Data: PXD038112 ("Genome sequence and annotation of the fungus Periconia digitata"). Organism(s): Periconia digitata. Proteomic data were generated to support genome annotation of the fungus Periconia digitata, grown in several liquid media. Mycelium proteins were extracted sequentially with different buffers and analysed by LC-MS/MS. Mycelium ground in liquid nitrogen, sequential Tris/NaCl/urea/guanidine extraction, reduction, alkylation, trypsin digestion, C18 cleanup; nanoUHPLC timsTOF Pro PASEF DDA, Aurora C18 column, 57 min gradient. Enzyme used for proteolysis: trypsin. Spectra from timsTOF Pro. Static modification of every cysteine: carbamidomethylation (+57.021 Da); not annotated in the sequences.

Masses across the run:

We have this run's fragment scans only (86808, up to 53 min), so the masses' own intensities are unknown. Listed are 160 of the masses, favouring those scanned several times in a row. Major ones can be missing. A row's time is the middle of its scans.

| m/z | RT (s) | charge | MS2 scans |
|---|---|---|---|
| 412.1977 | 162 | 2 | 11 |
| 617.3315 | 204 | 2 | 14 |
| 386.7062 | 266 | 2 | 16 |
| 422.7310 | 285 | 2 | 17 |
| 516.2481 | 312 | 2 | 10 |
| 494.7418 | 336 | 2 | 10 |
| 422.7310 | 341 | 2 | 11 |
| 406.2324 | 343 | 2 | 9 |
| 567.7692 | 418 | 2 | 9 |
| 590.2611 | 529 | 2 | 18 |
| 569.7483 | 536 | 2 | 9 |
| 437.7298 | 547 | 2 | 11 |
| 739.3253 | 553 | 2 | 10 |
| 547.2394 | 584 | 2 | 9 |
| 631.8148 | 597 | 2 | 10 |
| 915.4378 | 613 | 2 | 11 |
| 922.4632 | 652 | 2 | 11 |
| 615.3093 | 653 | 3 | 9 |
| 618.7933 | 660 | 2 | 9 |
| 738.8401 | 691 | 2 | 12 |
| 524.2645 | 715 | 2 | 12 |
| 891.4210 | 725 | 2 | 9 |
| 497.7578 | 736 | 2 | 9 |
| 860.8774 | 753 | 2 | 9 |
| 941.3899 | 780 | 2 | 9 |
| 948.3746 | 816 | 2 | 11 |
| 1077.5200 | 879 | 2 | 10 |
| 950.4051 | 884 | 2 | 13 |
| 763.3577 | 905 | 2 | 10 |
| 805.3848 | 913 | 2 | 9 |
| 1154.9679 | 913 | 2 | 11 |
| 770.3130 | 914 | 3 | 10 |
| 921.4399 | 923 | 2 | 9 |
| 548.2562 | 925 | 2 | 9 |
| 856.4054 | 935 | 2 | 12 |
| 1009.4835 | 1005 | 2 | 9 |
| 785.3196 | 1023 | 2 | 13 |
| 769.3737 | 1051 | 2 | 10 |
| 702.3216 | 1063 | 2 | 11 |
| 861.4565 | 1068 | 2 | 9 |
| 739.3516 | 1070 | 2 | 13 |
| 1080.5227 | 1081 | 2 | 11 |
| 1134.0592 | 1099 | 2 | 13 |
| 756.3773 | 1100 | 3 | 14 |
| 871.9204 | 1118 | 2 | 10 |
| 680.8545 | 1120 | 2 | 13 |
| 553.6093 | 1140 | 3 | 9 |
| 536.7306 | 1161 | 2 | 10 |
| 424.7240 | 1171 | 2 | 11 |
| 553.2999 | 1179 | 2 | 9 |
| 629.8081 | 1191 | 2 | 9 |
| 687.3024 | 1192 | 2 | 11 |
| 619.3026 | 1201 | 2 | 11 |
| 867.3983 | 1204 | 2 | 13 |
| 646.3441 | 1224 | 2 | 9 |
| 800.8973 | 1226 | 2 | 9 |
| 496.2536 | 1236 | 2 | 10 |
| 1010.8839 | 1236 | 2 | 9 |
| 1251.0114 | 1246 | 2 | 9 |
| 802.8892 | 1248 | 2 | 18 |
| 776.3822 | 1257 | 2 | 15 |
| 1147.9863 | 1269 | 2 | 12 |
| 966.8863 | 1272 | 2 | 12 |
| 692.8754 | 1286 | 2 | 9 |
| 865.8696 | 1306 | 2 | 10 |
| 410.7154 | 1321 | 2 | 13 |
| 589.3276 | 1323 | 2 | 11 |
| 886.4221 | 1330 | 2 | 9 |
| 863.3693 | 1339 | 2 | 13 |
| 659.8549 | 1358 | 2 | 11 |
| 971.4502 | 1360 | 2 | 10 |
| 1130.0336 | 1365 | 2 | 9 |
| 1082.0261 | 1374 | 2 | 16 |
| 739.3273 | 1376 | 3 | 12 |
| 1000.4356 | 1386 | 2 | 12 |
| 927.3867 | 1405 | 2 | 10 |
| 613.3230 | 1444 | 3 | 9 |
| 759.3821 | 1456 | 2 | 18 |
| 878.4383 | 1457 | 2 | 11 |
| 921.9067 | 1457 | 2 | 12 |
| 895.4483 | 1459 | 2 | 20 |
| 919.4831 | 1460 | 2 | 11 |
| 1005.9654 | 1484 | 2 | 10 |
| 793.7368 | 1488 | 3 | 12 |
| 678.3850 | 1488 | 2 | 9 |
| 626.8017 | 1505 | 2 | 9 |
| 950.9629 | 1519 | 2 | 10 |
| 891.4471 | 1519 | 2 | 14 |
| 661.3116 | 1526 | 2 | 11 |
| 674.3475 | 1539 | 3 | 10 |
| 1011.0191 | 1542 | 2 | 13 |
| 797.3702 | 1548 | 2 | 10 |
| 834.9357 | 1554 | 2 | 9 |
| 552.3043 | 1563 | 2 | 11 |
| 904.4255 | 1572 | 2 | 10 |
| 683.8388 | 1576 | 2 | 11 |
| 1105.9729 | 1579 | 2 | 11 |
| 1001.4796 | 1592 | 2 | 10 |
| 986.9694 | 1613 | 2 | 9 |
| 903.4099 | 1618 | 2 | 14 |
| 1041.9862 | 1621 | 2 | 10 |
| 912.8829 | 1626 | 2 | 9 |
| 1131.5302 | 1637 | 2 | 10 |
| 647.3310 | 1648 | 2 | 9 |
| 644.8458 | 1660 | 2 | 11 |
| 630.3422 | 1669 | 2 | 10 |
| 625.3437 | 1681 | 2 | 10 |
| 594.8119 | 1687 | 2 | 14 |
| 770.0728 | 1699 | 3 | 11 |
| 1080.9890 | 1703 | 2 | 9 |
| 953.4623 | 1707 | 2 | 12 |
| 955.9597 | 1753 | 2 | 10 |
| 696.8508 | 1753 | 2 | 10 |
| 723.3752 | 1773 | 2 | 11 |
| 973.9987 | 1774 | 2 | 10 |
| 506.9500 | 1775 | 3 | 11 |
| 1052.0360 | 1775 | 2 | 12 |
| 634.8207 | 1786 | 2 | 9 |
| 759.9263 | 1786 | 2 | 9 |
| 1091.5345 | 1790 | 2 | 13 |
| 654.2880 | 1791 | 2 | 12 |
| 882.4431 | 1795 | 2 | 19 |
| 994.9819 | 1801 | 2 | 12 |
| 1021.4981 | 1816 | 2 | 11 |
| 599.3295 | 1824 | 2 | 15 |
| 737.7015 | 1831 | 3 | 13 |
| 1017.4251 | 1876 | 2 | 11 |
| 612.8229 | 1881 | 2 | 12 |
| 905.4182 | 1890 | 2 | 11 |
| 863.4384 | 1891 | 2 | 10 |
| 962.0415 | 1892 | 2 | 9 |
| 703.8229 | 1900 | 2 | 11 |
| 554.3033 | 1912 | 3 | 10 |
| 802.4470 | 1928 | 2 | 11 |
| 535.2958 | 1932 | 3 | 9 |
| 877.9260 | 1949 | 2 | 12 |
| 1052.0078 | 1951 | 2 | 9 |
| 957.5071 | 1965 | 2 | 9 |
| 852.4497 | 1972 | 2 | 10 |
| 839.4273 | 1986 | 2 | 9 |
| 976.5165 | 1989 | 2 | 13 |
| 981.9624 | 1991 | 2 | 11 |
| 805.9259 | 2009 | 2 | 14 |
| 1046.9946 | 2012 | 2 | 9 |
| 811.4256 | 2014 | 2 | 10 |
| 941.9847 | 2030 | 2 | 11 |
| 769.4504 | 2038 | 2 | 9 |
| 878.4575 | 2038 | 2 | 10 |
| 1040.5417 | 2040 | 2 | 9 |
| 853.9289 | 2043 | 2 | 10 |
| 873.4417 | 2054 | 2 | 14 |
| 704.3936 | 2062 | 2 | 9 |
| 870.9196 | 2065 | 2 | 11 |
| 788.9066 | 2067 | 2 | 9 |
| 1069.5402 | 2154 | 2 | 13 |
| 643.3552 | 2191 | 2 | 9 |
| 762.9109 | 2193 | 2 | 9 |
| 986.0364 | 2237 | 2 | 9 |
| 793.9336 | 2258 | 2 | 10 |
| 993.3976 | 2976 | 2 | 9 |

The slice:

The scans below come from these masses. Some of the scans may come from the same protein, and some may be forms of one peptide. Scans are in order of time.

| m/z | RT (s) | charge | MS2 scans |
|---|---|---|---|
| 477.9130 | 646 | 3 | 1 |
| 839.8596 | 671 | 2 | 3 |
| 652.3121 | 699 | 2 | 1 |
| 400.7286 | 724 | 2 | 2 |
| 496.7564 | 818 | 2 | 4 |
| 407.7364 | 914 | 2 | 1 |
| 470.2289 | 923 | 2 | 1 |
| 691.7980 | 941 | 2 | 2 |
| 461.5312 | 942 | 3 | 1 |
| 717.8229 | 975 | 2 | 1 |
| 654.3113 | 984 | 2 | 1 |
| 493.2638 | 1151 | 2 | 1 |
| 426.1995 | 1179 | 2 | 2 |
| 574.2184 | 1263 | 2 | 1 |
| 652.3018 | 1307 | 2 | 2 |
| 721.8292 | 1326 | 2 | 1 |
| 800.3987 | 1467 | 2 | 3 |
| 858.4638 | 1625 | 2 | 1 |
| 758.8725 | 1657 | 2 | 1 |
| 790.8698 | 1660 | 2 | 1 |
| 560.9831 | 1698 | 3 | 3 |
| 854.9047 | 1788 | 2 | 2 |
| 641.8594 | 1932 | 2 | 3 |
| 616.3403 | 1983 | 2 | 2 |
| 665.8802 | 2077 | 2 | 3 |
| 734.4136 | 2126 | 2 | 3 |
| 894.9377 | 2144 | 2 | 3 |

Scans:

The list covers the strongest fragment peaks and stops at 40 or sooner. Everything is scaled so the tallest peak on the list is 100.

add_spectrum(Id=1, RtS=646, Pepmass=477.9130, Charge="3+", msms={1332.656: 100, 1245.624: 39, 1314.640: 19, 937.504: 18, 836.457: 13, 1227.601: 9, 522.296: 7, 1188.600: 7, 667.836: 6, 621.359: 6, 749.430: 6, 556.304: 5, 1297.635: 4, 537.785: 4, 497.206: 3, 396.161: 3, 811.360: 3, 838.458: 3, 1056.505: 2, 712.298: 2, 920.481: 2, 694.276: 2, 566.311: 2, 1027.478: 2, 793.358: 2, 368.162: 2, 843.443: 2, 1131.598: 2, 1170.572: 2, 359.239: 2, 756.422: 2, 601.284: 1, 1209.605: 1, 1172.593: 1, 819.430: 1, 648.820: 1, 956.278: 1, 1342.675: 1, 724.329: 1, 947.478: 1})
What each peak is: 359.239 = y3 +AIR, 522.296 = y4 +Y, 621.359 = y5 +V, 749.430 = y6 +Q, 836.457 = y7 +S, 937.504 = y8 +T, 537.785 = y9^2+ +H, 1131.598 = y10 +G, 1188.600 = y11 +G, 1245.624 = y12 +G, 1332.656 = y13 +S, 811.360 = b9, 819.430 = y7-17, 920.481 = y8-17, 1170.572 = y11-18, 1227.601 = y12-18, 1314.640 = y13-18, 793.358 = b9-18
Peptide: VSGGGHTSQVYAIR [99%]

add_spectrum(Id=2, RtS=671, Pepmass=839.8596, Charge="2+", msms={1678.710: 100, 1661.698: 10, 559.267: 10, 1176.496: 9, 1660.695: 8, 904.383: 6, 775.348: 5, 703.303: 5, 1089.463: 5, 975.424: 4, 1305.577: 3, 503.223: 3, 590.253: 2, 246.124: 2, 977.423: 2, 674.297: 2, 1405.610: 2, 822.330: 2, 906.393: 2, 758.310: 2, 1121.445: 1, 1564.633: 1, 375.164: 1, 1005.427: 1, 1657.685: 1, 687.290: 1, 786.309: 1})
What each peak is: 559.267 = y5, 674.297 = y6 +D, 975.424 = y9 +AET, 1089.463 = y10 +N, 1176.496 = y11 +S, 1405.610 = y13 +TQ, 703.303 = y13^2+, 375.164 = b3 +CIT, 503.223 = b4 +Q, 590.253 = b5 +S, 775.348 = b7 +NA, 904.383 = b8 +E, 1005.427 = b9 +T, 687.290 = b6-17, 758.310 = b7-17, 246.124 = a2, 1678.710 = parent
Peptide: CITQSNAETDPDEAK [99%]

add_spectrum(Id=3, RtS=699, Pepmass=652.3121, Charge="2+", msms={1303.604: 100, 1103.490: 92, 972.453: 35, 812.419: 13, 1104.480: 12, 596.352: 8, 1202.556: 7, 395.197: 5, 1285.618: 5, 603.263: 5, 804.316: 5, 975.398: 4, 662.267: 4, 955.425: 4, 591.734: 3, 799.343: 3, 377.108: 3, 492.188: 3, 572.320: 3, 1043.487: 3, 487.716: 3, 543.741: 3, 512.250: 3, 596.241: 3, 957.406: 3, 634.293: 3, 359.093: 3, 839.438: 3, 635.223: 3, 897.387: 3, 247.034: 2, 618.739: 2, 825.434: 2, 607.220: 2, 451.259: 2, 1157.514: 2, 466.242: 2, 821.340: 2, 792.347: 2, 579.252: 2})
What each peak is: 596.352 = y5, 812.419 = y7 +DT, 972.453 = y8 +C, 1103.490 = y9 +M, 1202.556 = y10 +V, 492.188 = b4, 607.220 = b5 +D, 821.340 = b7 +TL, 1157.514 = b10 +AQH, 579.252 = b10^2+, 395.197 = y3-17, 466.242 = y4-17, 955.425 = y8-17, 543.741 = y9-17^2+, 1303.604 = parent, 377.108 = int(CDT)
Peptide: TVMCDTLAQHK [99%]

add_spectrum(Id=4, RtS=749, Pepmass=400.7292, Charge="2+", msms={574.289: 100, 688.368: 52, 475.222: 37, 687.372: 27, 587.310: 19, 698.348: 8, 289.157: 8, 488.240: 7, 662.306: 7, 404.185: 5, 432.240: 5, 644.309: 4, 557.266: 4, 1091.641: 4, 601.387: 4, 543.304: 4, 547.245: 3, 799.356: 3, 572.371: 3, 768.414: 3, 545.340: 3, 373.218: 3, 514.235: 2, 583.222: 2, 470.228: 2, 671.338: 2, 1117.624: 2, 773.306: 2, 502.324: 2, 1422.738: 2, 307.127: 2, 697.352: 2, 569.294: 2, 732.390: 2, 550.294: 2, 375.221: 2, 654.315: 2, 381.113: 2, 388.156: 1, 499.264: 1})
What each peak is: 289.157 = y2 +NR, 404.185 = y3 +D, 475.222 = y4 +A, 574.289 = y5 +V, 687.372 = y6 +L, 557.266 = y5-17
Peptide: LLVADNR [99%]

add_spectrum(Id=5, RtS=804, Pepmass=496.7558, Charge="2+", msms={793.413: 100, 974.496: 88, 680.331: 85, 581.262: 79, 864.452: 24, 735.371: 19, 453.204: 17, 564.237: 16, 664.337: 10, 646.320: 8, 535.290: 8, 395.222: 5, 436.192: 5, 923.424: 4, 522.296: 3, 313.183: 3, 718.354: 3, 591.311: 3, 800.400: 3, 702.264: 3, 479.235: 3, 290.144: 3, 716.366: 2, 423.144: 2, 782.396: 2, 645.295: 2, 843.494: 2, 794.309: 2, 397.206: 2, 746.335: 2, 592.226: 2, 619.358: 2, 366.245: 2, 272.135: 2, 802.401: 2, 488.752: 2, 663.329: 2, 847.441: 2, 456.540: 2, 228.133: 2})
What each peak is: 290.144 = y2 +DR, 453.204 = y3 +Y, 581.262 = y4 +Q, 680.331 = y5 +V, 793.413 = y6 +L, 397.206 = y6^2+, 864.452 = y7 +A, 313.183 = b3 +QAL, 272.135 = y2-18, 564.237 = y4-17, 395.222 = b4-17, 522.296 = b5-18, 228.133 = int(VQ)
Peptide: QALVQYDR [99%]

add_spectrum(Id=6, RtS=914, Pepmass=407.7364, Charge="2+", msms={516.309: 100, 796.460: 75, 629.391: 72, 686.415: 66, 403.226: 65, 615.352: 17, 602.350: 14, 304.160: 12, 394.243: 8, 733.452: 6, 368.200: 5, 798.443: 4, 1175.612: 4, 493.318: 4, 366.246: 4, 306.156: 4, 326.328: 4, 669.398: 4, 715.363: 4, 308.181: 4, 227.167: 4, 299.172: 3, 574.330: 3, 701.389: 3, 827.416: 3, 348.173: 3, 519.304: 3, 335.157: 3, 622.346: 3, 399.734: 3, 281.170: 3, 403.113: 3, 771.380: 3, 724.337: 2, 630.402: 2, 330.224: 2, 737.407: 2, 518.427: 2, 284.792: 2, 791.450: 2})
What each peak is: 304.160 = y2 +ER, 403.226 = y3 +V, 516.309 = y4 +L, 629.391 = y5 +L, 686.415 = y6 +G, 299.172 = b3 +QGL, 669.398 = y6-17, 394.243 = b4-18, 622.346 = b6-18
Peptide: QGLLVER [95%]

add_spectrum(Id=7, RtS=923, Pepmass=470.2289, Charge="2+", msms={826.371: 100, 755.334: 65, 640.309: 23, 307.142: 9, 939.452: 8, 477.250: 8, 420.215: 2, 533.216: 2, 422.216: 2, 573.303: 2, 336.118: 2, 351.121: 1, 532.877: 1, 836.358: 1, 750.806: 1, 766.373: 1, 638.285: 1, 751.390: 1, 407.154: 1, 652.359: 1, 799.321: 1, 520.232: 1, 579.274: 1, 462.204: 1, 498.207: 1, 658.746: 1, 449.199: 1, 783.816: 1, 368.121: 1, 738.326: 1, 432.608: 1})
What each peak is: 307.142 = y2 +CK, 477.250 = y4 +GL, 640.309 = y5 +Y, 755.334 = y6 +D, 826.371 = y7 +A, 520.232 = b5, 939.452 = parent, 336.118 = int(DYG), 407.154 = int(ADYG), 449.199 = int(DYGL)
Peptide: IADYGLCK [99%]

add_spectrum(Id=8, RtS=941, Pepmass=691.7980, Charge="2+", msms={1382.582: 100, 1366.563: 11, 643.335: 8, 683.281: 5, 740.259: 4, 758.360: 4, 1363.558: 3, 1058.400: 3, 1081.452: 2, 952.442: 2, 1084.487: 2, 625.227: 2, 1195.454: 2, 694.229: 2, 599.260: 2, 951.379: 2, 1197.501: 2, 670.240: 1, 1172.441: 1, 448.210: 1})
What each peak is: 643.335 = y5, 758.360 = y6 +D, 448.210 = y7^2+ +H, 952.442 = y8 +G, 625.227 = b5, 740.259 = b6 +D, 683.281 = parent-17^2+, 1382.582 = parent
Peptide: WDEGHDPIEER [90%]

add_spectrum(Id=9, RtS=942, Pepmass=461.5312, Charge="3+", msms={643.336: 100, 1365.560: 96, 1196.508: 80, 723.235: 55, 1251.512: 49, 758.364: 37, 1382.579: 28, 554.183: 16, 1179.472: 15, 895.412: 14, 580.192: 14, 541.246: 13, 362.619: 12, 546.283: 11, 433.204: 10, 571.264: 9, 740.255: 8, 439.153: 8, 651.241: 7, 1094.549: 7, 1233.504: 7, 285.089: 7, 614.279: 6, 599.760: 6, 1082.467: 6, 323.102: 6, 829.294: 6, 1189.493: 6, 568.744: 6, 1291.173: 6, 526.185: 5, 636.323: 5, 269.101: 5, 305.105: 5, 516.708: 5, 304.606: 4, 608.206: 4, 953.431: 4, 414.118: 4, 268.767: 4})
Same neutral mass as scan 8, at another charge and at about the same time. Recurring here: that scan's b6, y5 and y6.
What each peak is: 433.204 = y3 +EER, 546.283 = y4 +I, 643.336 = y5 +P, 758.364 = y6 +D, 895.412 = y7 +H, 541.246 = y9^2+ +EG, 1196.508 = y10 +D, 740.255 = b6, 1179.472 = y10-17, 1382.579 = parent, 439.153 = int(DEGH)
Peptide: WDEGHDPIEER [99%]

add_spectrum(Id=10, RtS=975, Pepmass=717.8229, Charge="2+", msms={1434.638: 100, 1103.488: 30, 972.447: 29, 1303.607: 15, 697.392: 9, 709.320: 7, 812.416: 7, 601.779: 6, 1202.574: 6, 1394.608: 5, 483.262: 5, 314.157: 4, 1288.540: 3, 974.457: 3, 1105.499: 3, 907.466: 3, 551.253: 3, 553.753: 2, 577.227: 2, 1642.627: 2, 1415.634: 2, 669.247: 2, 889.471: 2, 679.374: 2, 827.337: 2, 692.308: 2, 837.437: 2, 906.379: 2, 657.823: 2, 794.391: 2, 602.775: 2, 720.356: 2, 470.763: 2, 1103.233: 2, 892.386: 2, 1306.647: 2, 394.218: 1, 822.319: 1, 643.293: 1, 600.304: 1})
Against scan 3, the neutral mass is about 131.02 Da heavier. Recurring here: scan 3's y7, y8 and y9. Moved by the same mass: that scan's b10 to 1288.540 (b11 here).
What each peak is: 483.262 = y4, 697.392 = y6 +TL, 812.416 = y7 +D, 972.447 = y8 +C, 1103.488 = y9 +M, 601.779 = y10^2+ +V, 1303.607 = y11 +T, 1288.540 = b11, 394.218 = y3-18, 679.374 = y6-18, 643.293 = y11-18^2+, 709.320 = parent-17^2+, 1434.638 = parent
Peptide: MTVMCDTLAQHK [99%]

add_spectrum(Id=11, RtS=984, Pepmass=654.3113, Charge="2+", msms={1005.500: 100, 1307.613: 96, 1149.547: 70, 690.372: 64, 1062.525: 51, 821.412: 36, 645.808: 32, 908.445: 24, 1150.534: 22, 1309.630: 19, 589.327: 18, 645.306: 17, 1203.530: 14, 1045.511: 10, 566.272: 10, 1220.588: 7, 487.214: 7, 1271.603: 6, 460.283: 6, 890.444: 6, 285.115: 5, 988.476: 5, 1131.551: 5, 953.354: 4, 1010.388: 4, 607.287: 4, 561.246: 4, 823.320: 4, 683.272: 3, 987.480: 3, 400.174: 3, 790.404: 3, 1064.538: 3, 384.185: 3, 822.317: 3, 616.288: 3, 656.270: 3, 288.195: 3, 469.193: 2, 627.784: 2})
What each peak is: 460.283 = y4, 589.327 = y5 +E, 690.372 = y6 +T, 821.412 = y7 +M, 908.445 = y8 +S, 1005.500 = y9 +P, 1062.525 = y10 +G, 1149.547 = y11 +S, 1220.588 = y12 +A, 400.174 = b5, 487.214 = b6 +S, 890.444 = y8-18, 987.480 = y9-18, 988.476 = y9-17, 1131.551 = y11-18, 566.272 = y11-18^2+, 285.115 = b4-18, 469.193 = b6-18, 645.306 = parent-18^2+, 645.808 = parent-17^2+, 1307.613 = parent
Peptide: SASGPSMTEATLR [99%]

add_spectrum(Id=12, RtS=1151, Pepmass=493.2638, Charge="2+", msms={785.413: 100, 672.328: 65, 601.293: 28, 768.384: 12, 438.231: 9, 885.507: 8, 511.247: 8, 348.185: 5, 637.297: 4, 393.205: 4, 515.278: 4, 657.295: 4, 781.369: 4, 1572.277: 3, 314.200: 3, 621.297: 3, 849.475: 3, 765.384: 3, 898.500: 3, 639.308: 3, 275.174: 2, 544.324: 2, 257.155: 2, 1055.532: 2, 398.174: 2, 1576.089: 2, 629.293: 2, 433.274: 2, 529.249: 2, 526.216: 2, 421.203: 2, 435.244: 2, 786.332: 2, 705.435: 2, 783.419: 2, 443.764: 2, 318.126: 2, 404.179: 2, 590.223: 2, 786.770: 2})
What each peak is: 438.231 = y3 +YQK, 601.293 = y4 +Y, 672.328 = y5 +A, 785.413 = y6 +I, 898.500 = y7 +I, 421.203 = y3-17, 768.384 = y6-17, 511.247 = int(IAYY)
Peptide: SIIAYYQK [99%]

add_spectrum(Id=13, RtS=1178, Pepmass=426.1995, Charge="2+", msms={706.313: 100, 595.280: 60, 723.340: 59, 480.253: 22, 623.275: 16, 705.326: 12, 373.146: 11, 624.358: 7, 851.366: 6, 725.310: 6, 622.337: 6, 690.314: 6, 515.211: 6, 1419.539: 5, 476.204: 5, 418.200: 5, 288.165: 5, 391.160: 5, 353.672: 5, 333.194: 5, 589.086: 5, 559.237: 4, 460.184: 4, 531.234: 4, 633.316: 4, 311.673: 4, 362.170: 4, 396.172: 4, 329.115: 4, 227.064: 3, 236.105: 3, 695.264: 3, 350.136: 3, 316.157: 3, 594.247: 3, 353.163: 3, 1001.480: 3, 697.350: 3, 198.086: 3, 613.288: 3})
What each peak is: 333.194 = y2 +WK, 480.253 = y3 +F, 595.280 = y4 +D, 723.340 = y5 +Q, 362.170 = y5^2+, 316.157 = y2-17, 705.326 = y5-18, 706.313 = y5-17, 353.163 = y5-18^2+
Peptide: GAQDFWK [95%]

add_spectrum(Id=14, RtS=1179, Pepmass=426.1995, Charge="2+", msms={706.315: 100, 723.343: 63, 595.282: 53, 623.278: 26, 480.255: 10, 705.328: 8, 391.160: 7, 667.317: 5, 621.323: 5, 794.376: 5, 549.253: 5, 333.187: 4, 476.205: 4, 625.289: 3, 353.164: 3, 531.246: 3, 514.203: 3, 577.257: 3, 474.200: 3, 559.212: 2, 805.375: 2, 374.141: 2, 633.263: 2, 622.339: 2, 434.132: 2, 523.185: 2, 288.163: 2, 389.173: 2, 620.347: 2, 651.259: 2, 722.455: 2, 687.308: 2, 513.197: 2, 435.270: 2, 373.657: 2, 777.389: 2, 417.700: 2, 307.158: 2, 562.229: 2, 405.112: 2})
Same precursor as scan 13 and at about the same time. The peaks in common include that scan's y2, y3, y4 and y5.
What each peak is: 333.187 = y2 +WK, 480.255 = y3 +F, 595.282 = y4 +D, 723.343 = y5 +Q, 794.376 = y6 +A, 705.328 = y5-18, 706.315 = y5-17, 353.164 = y5-18^2+, 389.173 = y6-17^2+, 391.160 = int(QDF)
Peptide: GAQDFWK [99%]

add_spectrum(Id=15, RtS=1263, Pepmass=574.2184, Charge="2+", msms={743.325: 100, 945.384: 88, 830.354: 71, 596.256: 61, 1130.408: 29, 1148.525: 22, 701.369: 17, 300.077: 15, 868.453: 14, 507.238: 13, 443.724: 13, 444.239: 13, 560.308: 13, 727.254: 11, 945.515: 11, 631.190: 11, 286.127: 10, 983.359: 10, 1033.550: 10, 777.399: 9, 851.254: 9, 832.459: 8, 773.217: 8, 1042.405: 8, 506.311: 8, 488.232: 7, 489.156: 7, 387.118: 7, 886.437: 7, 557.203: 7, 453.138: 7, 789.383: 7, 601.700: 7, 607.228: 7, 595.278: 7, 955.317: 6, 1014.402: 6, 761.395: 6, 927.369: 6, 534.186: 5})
What each peak is: 596.256 = y4, 743.325 = y5 +F, 830.354 = y6 +S, 945.384 = y7 +D, 927.369 = y7-18, 1014.402 = y8-18, 300.077 = b3-18, 387.118 = b4-18, 534.186 = b5-18, 955.317 = b8-18
Peptide: DSDSFNCFR [99%]

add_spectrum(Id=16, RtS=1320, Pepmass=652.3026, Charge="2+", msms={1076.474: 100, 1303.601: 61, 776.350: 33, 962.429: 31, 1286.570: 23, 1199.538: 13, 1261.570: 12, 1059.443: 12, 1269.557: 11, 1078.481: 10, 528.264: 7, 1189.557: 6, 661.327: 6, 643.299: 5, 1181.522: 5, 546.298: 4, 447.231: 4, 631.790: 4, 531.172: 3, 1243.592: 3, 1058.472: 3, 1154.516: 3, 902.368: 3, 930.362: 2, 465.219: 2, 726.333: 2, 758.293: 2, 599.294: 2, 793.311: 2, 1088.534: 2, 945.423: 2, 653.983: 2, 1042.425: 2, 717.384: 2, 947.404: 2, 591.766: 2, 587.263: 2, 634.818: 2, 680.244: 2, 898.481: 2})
What each peak is: 447.231 = y3 +YHK, 546.298 = y4 +V, 661.327 = y5 +D, 776.350 = y6 +D, 962.429 = y7 +W, 1076.474 = y8 +N, 1189.557 = y9 +I, 1058.472 = y8-18, 1059.443 = y8-17, 643.299 = parent-18^2+, 1303.601 = parent
Peptide: NINWDDVYHK [99%]

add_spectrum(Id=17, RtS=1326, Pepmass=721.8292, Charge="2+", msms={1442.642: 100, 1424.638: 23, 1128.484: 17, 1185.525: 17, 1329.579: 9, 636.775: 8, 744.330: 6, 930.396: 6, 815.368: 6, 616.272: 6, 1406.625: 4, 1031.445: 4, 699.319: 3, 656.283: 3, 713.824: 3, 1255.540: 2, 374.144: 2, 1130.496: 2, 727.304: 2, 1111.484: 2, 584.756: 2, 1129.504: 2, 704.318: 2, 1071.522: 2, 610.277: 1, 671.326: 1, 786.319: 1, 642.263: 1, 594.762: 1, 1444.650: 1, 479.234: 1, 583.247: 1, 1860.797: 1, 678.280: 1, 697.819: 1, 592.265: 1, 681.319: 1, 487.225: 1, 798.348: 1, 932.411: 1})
What each peak is: 374.144 = y3 +MSH, 487.225 = y4 +I, 616.272 = y5 +E, 744.330 = y6 +Q, 815.368 = y7 +A, 930.396 = y8 +D, 1031.445 = y9 +T, 1128.484 = y10 +P, 1185.525 = y11 +G, 636.775 = y12^2+ +S, 1329.579 = y13 +G, 699.319 = b8, 727.304 = y6-17, 798.348 = y7-17, 1111.484 = y10-17, 584.756 = y11-17^2+, 1255.540 = y12-17, 656.283 = y13-18^2+, 610.277 = b7-18, 681.319 = b8-18, 1442.642 = parent
Peptide: LGSGPTDAQEIMSH [99%]

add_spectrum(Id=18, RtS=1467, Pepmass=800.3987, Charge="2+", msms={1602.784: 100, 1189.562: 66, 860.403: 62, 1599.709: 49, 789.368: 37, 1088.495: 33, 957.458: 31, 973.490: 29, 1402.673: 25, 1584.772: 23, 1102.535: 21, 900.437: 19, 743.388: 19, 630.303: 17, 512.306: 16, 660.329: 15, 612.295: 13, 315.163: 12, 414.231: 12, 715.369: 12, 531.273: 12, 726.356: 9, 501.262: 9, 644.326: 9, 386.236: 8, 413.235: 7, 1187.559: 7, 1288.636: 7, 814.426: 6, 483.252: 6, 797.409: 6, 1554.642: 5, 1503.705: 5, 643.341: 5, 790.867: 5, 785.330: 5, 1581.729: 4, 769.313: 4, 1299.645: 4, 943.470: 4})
What each peak is: 900.437 = y9, 957.458 = y10 +G, 1088.495 = y11 +M, 1187.559 = y12 +V, 413.235 = b4, 512.306 = b5 +V, 643.341 = b6 +M, 797.409 = b8 +GP
Peptide: VAELVMGPQSATDPGK [90%]

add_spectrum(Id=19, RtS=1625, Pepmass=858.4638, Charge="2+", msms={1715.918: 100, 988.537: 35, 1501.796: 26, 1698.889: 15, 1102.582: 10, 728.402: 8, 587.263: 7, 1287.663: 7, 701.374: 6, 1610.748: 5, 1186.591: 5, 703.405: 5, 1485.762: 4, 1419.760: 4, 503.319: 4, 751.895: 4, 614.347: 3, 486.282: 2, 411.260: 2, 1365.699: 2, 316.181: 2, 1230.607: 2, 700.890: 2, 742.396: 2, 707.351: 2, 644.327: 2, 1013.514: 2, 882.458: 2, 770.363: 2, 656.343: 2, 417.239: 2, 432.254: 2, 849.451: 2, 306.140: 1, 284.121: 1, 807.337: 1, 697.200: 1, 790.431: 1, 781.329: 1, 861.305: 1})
What each peak is: 432.254 = y4, 703.405 = y7 +GTL, 790.431 = y8 +S, 988.537 = y10 +PT, 1102.582 = y11 +N, 1287.663 = y13 +GQ, 644.327 = y13^2+, 700.890 = y14^2+ +I, 1501.796 = y15 +T, 316.181 = b3 +TIT, 486.282 = b5 +IG, 614.347 = b6 +Q, 728.402 = b7 +N, 1013.514 = b10 +PTS, 742.396 = y15-18^2+, 411.260 = b4-18, 849.451 = parent-18^2+, 1715.918 = parent
Peptide: TITIGQNPTSGTLSVAR [99%]

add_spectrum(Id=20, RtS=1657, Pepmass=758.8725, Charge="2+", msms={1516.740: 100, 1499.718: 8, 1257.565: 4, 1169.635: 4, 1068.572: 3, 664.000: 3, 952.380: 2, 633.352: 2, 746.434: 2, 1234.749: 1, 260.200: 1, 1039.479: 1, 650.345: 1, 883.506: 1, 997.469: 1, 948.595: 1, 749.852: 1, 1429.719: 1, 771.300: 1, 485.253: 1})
What each peak is: 260.200 = y2 +IK, 633.352 = y5 +LME, 746.434 = y6 +I, 883.506 = y7 +H, 1068.572 = y9 +AN, 1169.635 = y10 +T, 1429.719 = y12 +ME, 771.300 = b7, 997.469 = b9 +IL, 1257.565 = b11 +ME, 1516.740 = parent
Peptide: SMETANHILMEIK [90%]

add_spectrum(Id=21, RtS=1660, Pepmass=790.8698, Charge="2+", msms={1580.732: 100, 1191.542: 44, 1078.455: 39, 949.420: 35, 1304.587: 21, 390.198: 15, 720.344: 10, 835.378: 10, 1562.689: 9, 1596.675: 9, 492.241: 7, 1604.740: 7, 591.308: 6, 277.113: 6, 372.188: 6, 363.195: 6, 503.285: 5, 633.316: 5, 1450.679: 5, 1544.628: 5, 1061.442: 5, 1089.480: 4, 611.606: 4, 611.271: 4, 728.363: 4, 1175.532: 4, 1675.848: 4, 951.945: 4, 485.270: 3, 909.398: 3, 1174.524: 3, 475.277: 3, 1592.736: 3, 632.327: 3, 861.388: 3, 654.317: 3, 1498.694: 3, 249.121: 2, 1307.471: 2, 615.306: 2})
What each peak is: 363.195 = y3 +STR, 492.241 = y4 +E, 591.308 = y5 +V, 720.344 = y6 +E, 835.378 = y7 +D, 949.420 = y8 +N, 1078.455 = y9 +E, 1191.542 = y10 +I, 277.113 = b2 +EF, 390.198 = b3 +I, 503.285 = b4 +I, 632.327 = b5 +E, 861.388 = b7 +ND, 1061.442 = y9-17, 1174.524 = y10-17, 372.188 = b3-18, 485.270 = b4-18, 728.363 = b6-18, 249.121 = a2, 1580.732 = parent, 1175.532 = y10-17 isotope
Peptide: EFIIENDEVESTR [99%]

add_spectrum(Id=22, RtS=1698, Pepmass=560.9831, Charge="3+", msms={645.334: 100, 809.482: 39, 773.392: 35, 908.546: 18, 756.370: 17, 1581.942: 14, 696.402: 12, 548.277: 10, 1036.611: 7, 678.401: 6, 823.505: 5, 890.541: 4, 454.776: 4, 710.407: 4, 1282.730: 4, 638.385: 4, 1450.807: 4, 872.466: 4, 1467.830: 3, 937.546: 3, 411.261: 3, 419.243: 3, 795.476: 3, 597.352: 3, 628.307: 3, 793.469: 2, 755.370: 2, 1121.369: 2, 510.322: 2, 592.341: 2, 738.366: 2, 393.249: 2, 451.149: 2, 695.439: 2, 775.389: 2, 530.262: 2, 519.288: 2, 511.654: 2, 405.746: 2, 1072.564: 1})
What each peak is: 419.243 = y3 +MLR, 548.277 = y4 +E, 645.334 = y5 +P, 773.392 = y6 +Q, 872.466 = y7 +V, 1072.564 = y9 +SL, 1282.730 = y11 +PL, 1467.830 = y13 +GK, 696.402 = b7, 809.482 = b8 +L, 908.546 = b9 +V, 454.776 = b9^2+, 1036.611 = b10 +Q, 530.262 = y4-18, 628.307 = y5-17, 755.370 = y6-18, 756.370 = y6-17, 1450.807 = y13-17, 592.341 = b6-17, 678.401 = b7-18, 890.541 = b9-18, 510.322 = int(PLSLV), 638.385 = int(PLSLVQ)
Peptide: VNGKPLSLVQPEMLR [99%]

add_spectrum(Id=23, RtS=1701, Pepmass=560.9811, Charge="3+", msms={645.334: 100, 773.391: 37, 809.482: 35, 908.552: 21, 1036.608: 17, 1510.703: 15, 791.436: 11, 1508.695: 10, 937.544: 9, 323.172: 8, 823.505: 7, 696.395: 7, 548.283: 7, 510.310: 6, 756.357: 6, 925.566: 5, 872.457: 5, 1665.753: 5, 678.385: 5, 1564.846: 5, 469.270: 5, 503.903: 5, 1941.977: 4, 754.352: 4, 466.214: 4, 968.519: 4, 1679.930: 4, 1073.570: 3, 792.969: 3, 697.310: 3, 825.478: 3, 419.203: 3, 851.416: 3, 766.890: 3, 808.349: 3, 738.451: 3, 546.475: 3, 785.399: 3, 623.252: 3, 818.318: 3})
The same precursor as scan 22 and at about the same time. Recurring here: that scan's b7, b8, b9, b10, y4, y5, y6 and y7.
What each peak is: 548.283 = y4, 645.334 = y5 +P, 323.172 = y5^2+, 773.391 = y6 +Q, 872.457 = y7 +V, 791.436 = y14^2+, 696.395 = b7, 809.482 = b8 +L, 908.552 = b9 +V, 1036.608 = b10 +Q, 968.519 = y8-17, 1564.846 = y14-17, 678.385 = b7-18
Peptide: VNGKPLSLVQPEMLR [90%]

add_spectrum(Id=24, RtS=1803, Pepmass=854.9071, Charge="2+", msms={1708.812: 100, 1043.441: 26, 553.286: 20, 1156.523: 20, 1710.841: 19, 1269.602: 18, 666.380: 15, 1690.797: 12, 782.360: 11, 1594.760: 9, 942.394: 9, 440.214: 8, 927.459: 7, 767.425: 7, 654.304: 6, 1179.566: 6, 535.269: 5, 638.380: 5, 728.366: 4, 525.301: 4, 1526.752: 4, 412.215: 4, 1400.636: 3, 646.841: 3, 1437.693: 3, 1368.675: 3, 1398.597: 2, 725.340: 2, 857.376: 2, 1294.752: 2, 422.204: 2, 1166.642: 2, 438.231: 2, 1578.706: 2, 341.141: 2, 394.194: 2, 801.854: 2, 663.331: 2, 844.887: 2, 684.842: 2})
What each peak is: 438.231 = y4, 654.304 = y6 +TD, 725.340 = y7 +A, 782.360 = y8 +G, 942.394 = y9 +C, 1043.441 = y10 +T, 1156.523 = y11 +L, 1269.602 = y12 +I, 1368.675 = y13 +V, 684.842 = y13^2+, 1594.760 = y15 +PE, 341.141 = b4, 440.214 = b5 +V, 553.286 = b6 +I, 666.380 = b7 +L, 767.425 = b8 +T, 927.459 = b9 +C, 422.204 = b5-18, 412.215 = a5, 525.301 = a6, 638.380 = a7, 1708.812 = parent
Peptide: GGPEVILTCGATDGFSK [99%]

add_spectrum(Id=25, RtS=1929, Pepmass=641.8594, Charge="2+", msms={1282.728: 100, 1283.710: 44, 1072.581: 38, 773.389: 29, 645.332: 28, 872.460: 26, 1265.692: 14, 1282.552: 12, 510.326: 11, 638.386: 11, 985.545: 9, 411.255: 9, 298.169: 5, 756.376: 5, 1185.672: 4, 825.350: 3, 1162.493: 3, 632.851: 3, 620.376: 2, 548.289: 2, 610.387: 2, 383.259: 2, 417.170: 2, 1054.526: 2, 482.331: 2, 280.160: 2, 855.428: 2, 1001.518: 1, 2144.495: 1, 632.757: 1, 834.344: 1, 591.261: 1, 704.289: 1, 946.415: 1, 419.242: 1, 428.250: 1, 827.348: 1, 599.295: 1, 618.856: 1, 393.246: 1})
Compared with scan 23, this peptide measures about 398.22 Da lighter. The peaks in common include that scan's y4, y5, y6 and y7. Shifted by that mass: that scan's b7 to 298.169 (b3 here), b8 to 411.255 (b4 here), b9 to 510.326 (b5 here), b10 to 638.386 (b6 here).
What each peak is: 419.242 = y3 +MLR, 548.289 = y4 +E, 645.332 = y5 +P, 773.389 = y6 +Q, 872.460 = y7 +V, 985.545 = y8 +L, 1072.581 = y9 +S, 1185.672 = y10 +L, 298.169 = b3 +PLS, 411.255 = b4 +L, 510.326 = b5 +V, 638.386 = b6 +Q, 756.376 = y6-17, 855.428 = y7-17, 280.160 = b3-18, 393.246 = b4-18, 620.376 = b6-18, 482.331 = a5, 610.387 = a6, 632.851 = parent-18^2+, 428.250 = int(SLVQ)
Peptide: PLSLVQPEMLR [99%]

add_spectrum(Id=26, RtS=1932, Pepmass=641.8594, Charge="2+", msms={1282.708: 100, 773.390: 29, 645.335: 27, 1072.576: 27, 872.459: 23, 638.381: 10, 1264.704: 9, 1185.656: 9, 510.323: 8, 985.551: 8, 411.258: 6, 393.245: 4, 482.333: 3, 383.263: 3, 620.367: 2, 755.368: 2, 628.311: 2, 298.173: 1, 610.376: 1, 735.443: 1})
Same precursor as scan 25 and at about the same time. The peaks in common include that scan's b5, b6, y5, y6, y7, y8, y9 and y10.
What each peak is: 645.335 = y5, 773.390 = y6 +Q, 872.459 = y7 +V, 985.551 = y8 +L, 1072.576 = y9 +S, 1185.656 = y10 +L, 298.173 = b3 +PLS, 411.258 = b4 +L, 510.323 = b5 +V, 638.381 = b6 +Q, 735.443 = b7 +P, 628.311 = y5-17, 393.245 = b4-18, 620.367 = b6-18, 383.263 = a4, 482.333 = a5, 1282.708 = parent
Peptide: PLSLVQPEMLR [99%]

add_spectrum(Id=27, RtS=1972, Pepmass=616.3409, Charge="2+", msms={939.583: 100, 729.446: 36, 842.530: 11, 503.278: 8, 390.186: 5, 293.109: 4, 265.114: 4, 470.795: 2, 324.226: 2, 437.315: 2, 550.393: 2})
What each peak is: 503.278 = y5, 729.446 = y7 +LI, 842.530 = y8 +I, 939.583 = y9 +P, 293.109 = b2 +YE, 265.114 = a2, 324.226 = int(PIL), 550.393 = int(PILII)
Peptide: YEPILIIGADK [85%] / another sequence or form [15%]

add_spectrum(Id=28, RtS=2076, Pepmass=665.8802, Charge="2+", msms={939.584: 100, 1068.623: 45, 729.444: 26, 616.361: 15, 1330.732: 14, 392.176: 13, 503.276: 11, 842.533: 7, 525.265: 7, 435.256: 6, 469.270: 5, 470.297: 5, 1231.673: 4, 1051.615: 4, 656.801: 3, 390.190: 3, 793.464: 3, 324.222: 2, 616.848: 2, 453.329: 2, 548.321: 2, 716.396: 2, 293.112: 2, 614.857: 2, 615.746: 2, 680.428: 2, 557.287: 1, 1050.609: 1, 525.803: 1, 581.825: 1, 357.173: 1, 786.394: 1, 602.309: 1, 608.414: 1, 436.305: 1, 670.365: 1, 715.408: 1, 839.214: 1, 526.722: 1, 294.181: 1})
Compared with scan 27, this peptide measures about 99.08 Da heavier. Shared peaks include that scan's y5, y7, y8 and y9.
What each peak is: 390.190 = y4, 503.276 = y5 +I, 616.361 = y6 +I, 729.444 = y7 +L, 842.533 = y8 +I, 939.584 = y9 +P, 470.297 = y9^2+, 1068.623 = y10 +E, 1231.673 = y11 +Y, 392.176 = b3 +VYE, 602.309 = b5 +PI, 715.408 = b6 +L, 1050.609 = y10-18, 525.803 = y10-18^2+, 1051.615 = b10-18, 293.112 = int(YE), 357.173 = int(IGAD)
Peptide: VYEPILIIGADK [99%]

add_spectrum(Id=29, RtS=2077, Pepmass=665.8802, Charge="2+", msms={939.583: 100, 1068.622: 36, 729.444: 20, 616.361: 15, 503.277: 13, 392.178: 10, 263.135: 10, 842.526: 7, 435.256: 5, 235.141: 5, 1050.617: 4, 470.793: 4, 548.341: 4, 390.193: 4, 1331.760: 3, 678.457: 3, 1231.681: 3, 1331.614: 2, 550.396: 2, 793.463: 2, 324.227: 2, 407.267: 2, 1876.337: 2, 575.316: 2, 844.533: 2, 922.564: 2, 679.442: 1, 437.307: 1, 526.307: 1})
Same precursor as scan 28 and at about the same time. Shared peaks include scan 28's y4, y5, y6, y7, y8, y9, y10 and y11.
What each peak is: 390.193 = y4, 503.277 = y5 +I, 616.361 = y6 +I, 729.444 = y7 +L, 842.526 = y8 +I, 939.583 = y9 +P, 1068.622 = y10 +E, 1231.681 = y11 +Y, 263.135 = b2 +VY, 392.178 = b3 +E, 1050.617 = y10-18, 235.141 = a2, 324.227 = int(PIL), 437.307 = int(PILI)
Peptide: VYEPILIIGADK [99%]

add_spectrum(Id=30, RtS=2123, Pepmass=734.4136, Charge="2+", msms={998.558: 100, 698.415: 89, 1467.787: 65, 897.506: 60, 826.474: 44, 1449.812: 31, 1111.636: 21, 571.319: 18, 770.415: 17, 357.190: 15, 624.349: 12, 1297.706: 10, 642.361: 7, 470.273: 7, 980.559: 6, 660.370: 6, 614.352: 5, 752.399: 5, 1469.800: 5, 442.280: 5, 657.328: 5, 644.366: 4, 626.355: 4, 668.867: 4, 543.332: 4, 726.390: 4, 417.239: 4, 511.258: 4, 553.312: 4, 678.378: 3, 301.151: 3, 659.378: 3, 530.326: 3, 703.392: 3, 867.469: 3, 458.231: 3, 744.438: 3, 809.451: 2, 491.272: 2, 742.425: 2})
What each peak is: 417.239 = y3 +IER, 530.326 = y4 +L, 698.415 = y6 +PA, 826.474 = y7 +Q, 897.506 = y8 +A, 998.558 = y9 +T, 1111.636 = y10 +L, 1297.706 = y11 +W, 357.190 = b3 +LGW, 470.273 = b4 +L, 571.319 = b5 +T, 642.361 = b6 +A, 770.415 = b7 +Q, 867.469 = b8 +P, 809.451 = y7-17, 491.272 = y9-17^2+, 668.867 = y12-18^2+, 553.312 = b5-18, 624.349 = b6-18, 752.399 = b7-18, 442.280 = a4, 742.425 = a7, 301.151 = int(TAQ)
Peptide: LGWLTAQPALIER [99%]

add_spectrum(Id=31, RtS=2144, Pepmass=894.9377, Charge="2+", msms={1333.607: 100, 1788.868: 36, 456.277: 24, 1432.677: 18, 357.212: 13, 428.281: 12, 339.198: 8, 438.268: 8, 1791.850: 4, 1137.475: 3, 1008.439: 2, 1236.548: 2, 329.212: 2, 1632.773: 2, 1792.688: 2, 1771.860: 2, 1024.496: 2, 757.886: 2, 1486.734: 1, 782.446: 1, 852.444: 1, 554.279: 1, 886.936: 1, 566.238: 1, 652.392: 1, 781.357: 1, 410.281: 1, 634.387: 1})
What each peak is: 566.238 = y5, 1008.439 = y9, 1137.475 = y10 +E, 1236.548 = y11 +V, 1333.607 = y12 +P, 1432.677 = y13 +V, 1632.773 = y15 +SI, 357.212 = b4, 456.277 = b5 +V, 652.392 = b7 +PV, 339.198 = b4-18, 438.268 = b5-18, 634.387 = b7-18, 428.281 = a5, 1788.868 = parent, 554.279 = int(PVEID)
Peptide: GVSIVPVEIDDVGMCAK [90%]

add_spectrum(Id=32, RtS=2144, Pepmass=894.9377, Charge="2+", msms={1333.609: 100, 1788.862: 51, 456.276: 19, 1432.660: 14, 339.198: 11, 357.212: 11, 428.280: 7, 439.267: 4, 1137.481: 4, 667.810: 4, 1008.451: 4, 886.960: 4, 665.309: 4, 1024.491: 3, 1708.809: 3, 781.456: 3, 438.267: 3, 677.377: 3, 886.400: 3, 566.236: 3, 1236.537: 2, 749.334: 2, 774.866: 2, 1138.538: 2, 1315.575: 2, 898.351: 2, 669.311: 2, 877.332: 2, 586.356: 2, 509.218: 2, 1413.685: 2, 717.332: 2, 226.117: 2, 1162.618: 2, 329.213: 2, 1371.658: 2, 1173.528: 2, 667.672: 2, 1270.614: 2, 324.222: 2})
The same precursor as scan 31 and at about the same time. Recurring here: that scan's b4, b5, y5, y9, y10, y11, y12 and y13.
What each peak is: 509.218 = y4, 566.236 = y5 +G, 665.309 = y6 +V, 1008.451 = y9 +IDD, 1137.481 = y10 +E, 1236.537 = y11 +V, 1333.609 = y12 +P, 1432.660 = y13 +V, 357.212 = b4, 456.276 = b5 +V, 781.456 = b8 +PVE, 877.332 = y8-18, 1315.575 = y12-18, 226.117 = b3-18, 339.198 = b4-18, 438.267 = b5-18
Peptide: GVSIVPVEIDDVGMCAK [99%]

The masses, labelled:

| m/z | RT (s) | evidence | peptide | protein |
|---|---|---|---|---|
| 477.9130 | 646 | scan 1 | VSGGGHTSQVYAIR | 40S ribosomal protein S16 (A0A9W4XW37) |
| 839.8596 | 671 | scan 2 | CITQSNAETDPDEAK | protein kinase C (A0A9W4U1V7) |
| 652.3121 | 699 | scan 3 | TVMCDTLAQHK | Aminotransferase class I/classII large domain-containing protein (A0A9W4U657) |
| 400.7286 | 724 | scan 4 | LLVADNR | 40S ribosomal protein S16 (A0A9W4XW37) |
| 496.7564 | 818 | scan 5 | QALVQYDR | 40S ribosomal protein S16 (A0A9W4XW37) |
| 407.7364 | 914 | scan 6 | QGLLVER | Aminotransferase class I/classII large domain-containing protein (A0A9W4U657) |
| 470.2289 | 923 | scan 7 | IADYGLCK | protein kinase C (A0A9W4U1V7) |
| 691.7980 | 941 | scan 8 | WDEGHDPIEER | Aminotransferase class I/classII large domain-containing protein (A0A9W4U657) |
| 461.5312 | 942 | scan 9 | WDEGHDPIEER | Aminotransferase class I/classII large domain-containing protein (A0A9W4U657) |
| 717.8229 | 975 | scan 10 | MTVMCDTLAQHK | Aminotransferase class I/classII large domain-containing protein (A0A9W4U657) |
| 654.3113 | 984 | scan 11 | SASGPSMTEATLR | protein kinase C (A0A9W4U1V7) |
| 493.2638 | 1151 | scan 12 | SIIAYYQK | 40S ribosomal protein S16 (A0A9W4XW37) |
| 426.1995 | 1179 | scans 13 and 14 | GAQDFWK | Aminotransferase class I/classII large domain-containing protein (A0A9W4U657) |
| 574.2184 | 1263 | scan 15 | DSDSFNCFR | Aminotransferase class I/classII large domain-containing protein (A0A9W4U657) |
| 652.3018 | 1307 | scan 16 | NINWDDVYHK | protein kinase C (A0A9W4U1V7) |
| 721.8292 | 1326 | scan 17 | LGSGPTDAQEIMSH | protein kinase C (A0A9W4U1V7) |
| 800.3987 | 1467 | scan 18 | VAELVMGPQSATDPGK | Aminotransferase class I/classII large domain-containing protein (A0A9W4U657) |
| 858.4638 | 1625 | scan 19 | TITIGQNPTSGTLSVAR | Aminotransferase class I/classII large domain-containing protein (A0A9W4U657) |
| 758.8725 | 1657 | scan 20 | SMETANHILMEIK | protein kinase C (A0A9W4U1V7) |
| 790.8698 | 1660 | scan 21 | EFIIENDEVESTR | protein kinase C (A0A9W4U1V7) |
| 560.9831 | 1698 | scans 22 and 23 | VNGKPLSLVQPEMLR | 40S ribosomal protein S16 (A0A9W4XW37) |
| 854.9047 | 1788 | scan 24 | GGPEVILTCGATDGFSK | Aminotransferase class I/classII large domain-containing protein (A0A9W4U657) |
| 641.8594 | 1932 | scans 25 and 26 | PLSLVQPEMLR | 40S ribosomal protein S16 (A0A9W4XW37) |
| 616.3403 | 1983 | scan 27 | YEPILIIGADK | 40S ribosomal protein S16 (A0A9W4XW37) |
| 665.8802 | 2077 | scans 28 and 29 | VYEPILIIGADK | 40S ribosomal protein S16 (A0A9W4XW37) |
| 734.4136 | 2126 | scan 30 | LGWLTAQPALIER | Aminotransferase class I/classII large domain-containing protein (A0A9W4U657) |
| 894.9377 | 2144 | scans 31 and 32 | GVSIVPVEIDDVGMCAK | Aminotransferase class I/classII large domain-containing protein (A0A9W4U657) |

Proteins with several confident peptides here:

- Scans 1, 4, 5, 12, 22, 23, 25, 26, 27, 28 and 29: 8 peptides of 40S ribosomal protein S16 (PDIGIT_LOCUS13426, A0A9W4XW37). These scans cover residues 95-109, 112-123, 133-146, 152-159, 171-178 and 180-186 of its 207 residues.
- Scans 2, 7, 11, 16, 17, 20 and 21: 7 peptides of protein kinase C (PDIGIT_LOCUS698, A0A9W4U1V7). These scans cover residues 510-524, 583-595, 602-614, 879-891, 986-993, 1088-1101 and 1106-1115 of its 1170 residues.
- Scans 3, 6, 8, 9, 10, 13, 14, 15, 18, 19, 24, 30, 31 and 32: 11 peptides of Aminotransferase class I/classII large domain-containing protein (PDIGIT_LOCUS2766, A0A9W4U657). These scans cover residues 158-174, 183-200, 214-230, 255-271, 351-363, 383-398, 427-438, 530-538 and 559-565 of its 599 residues.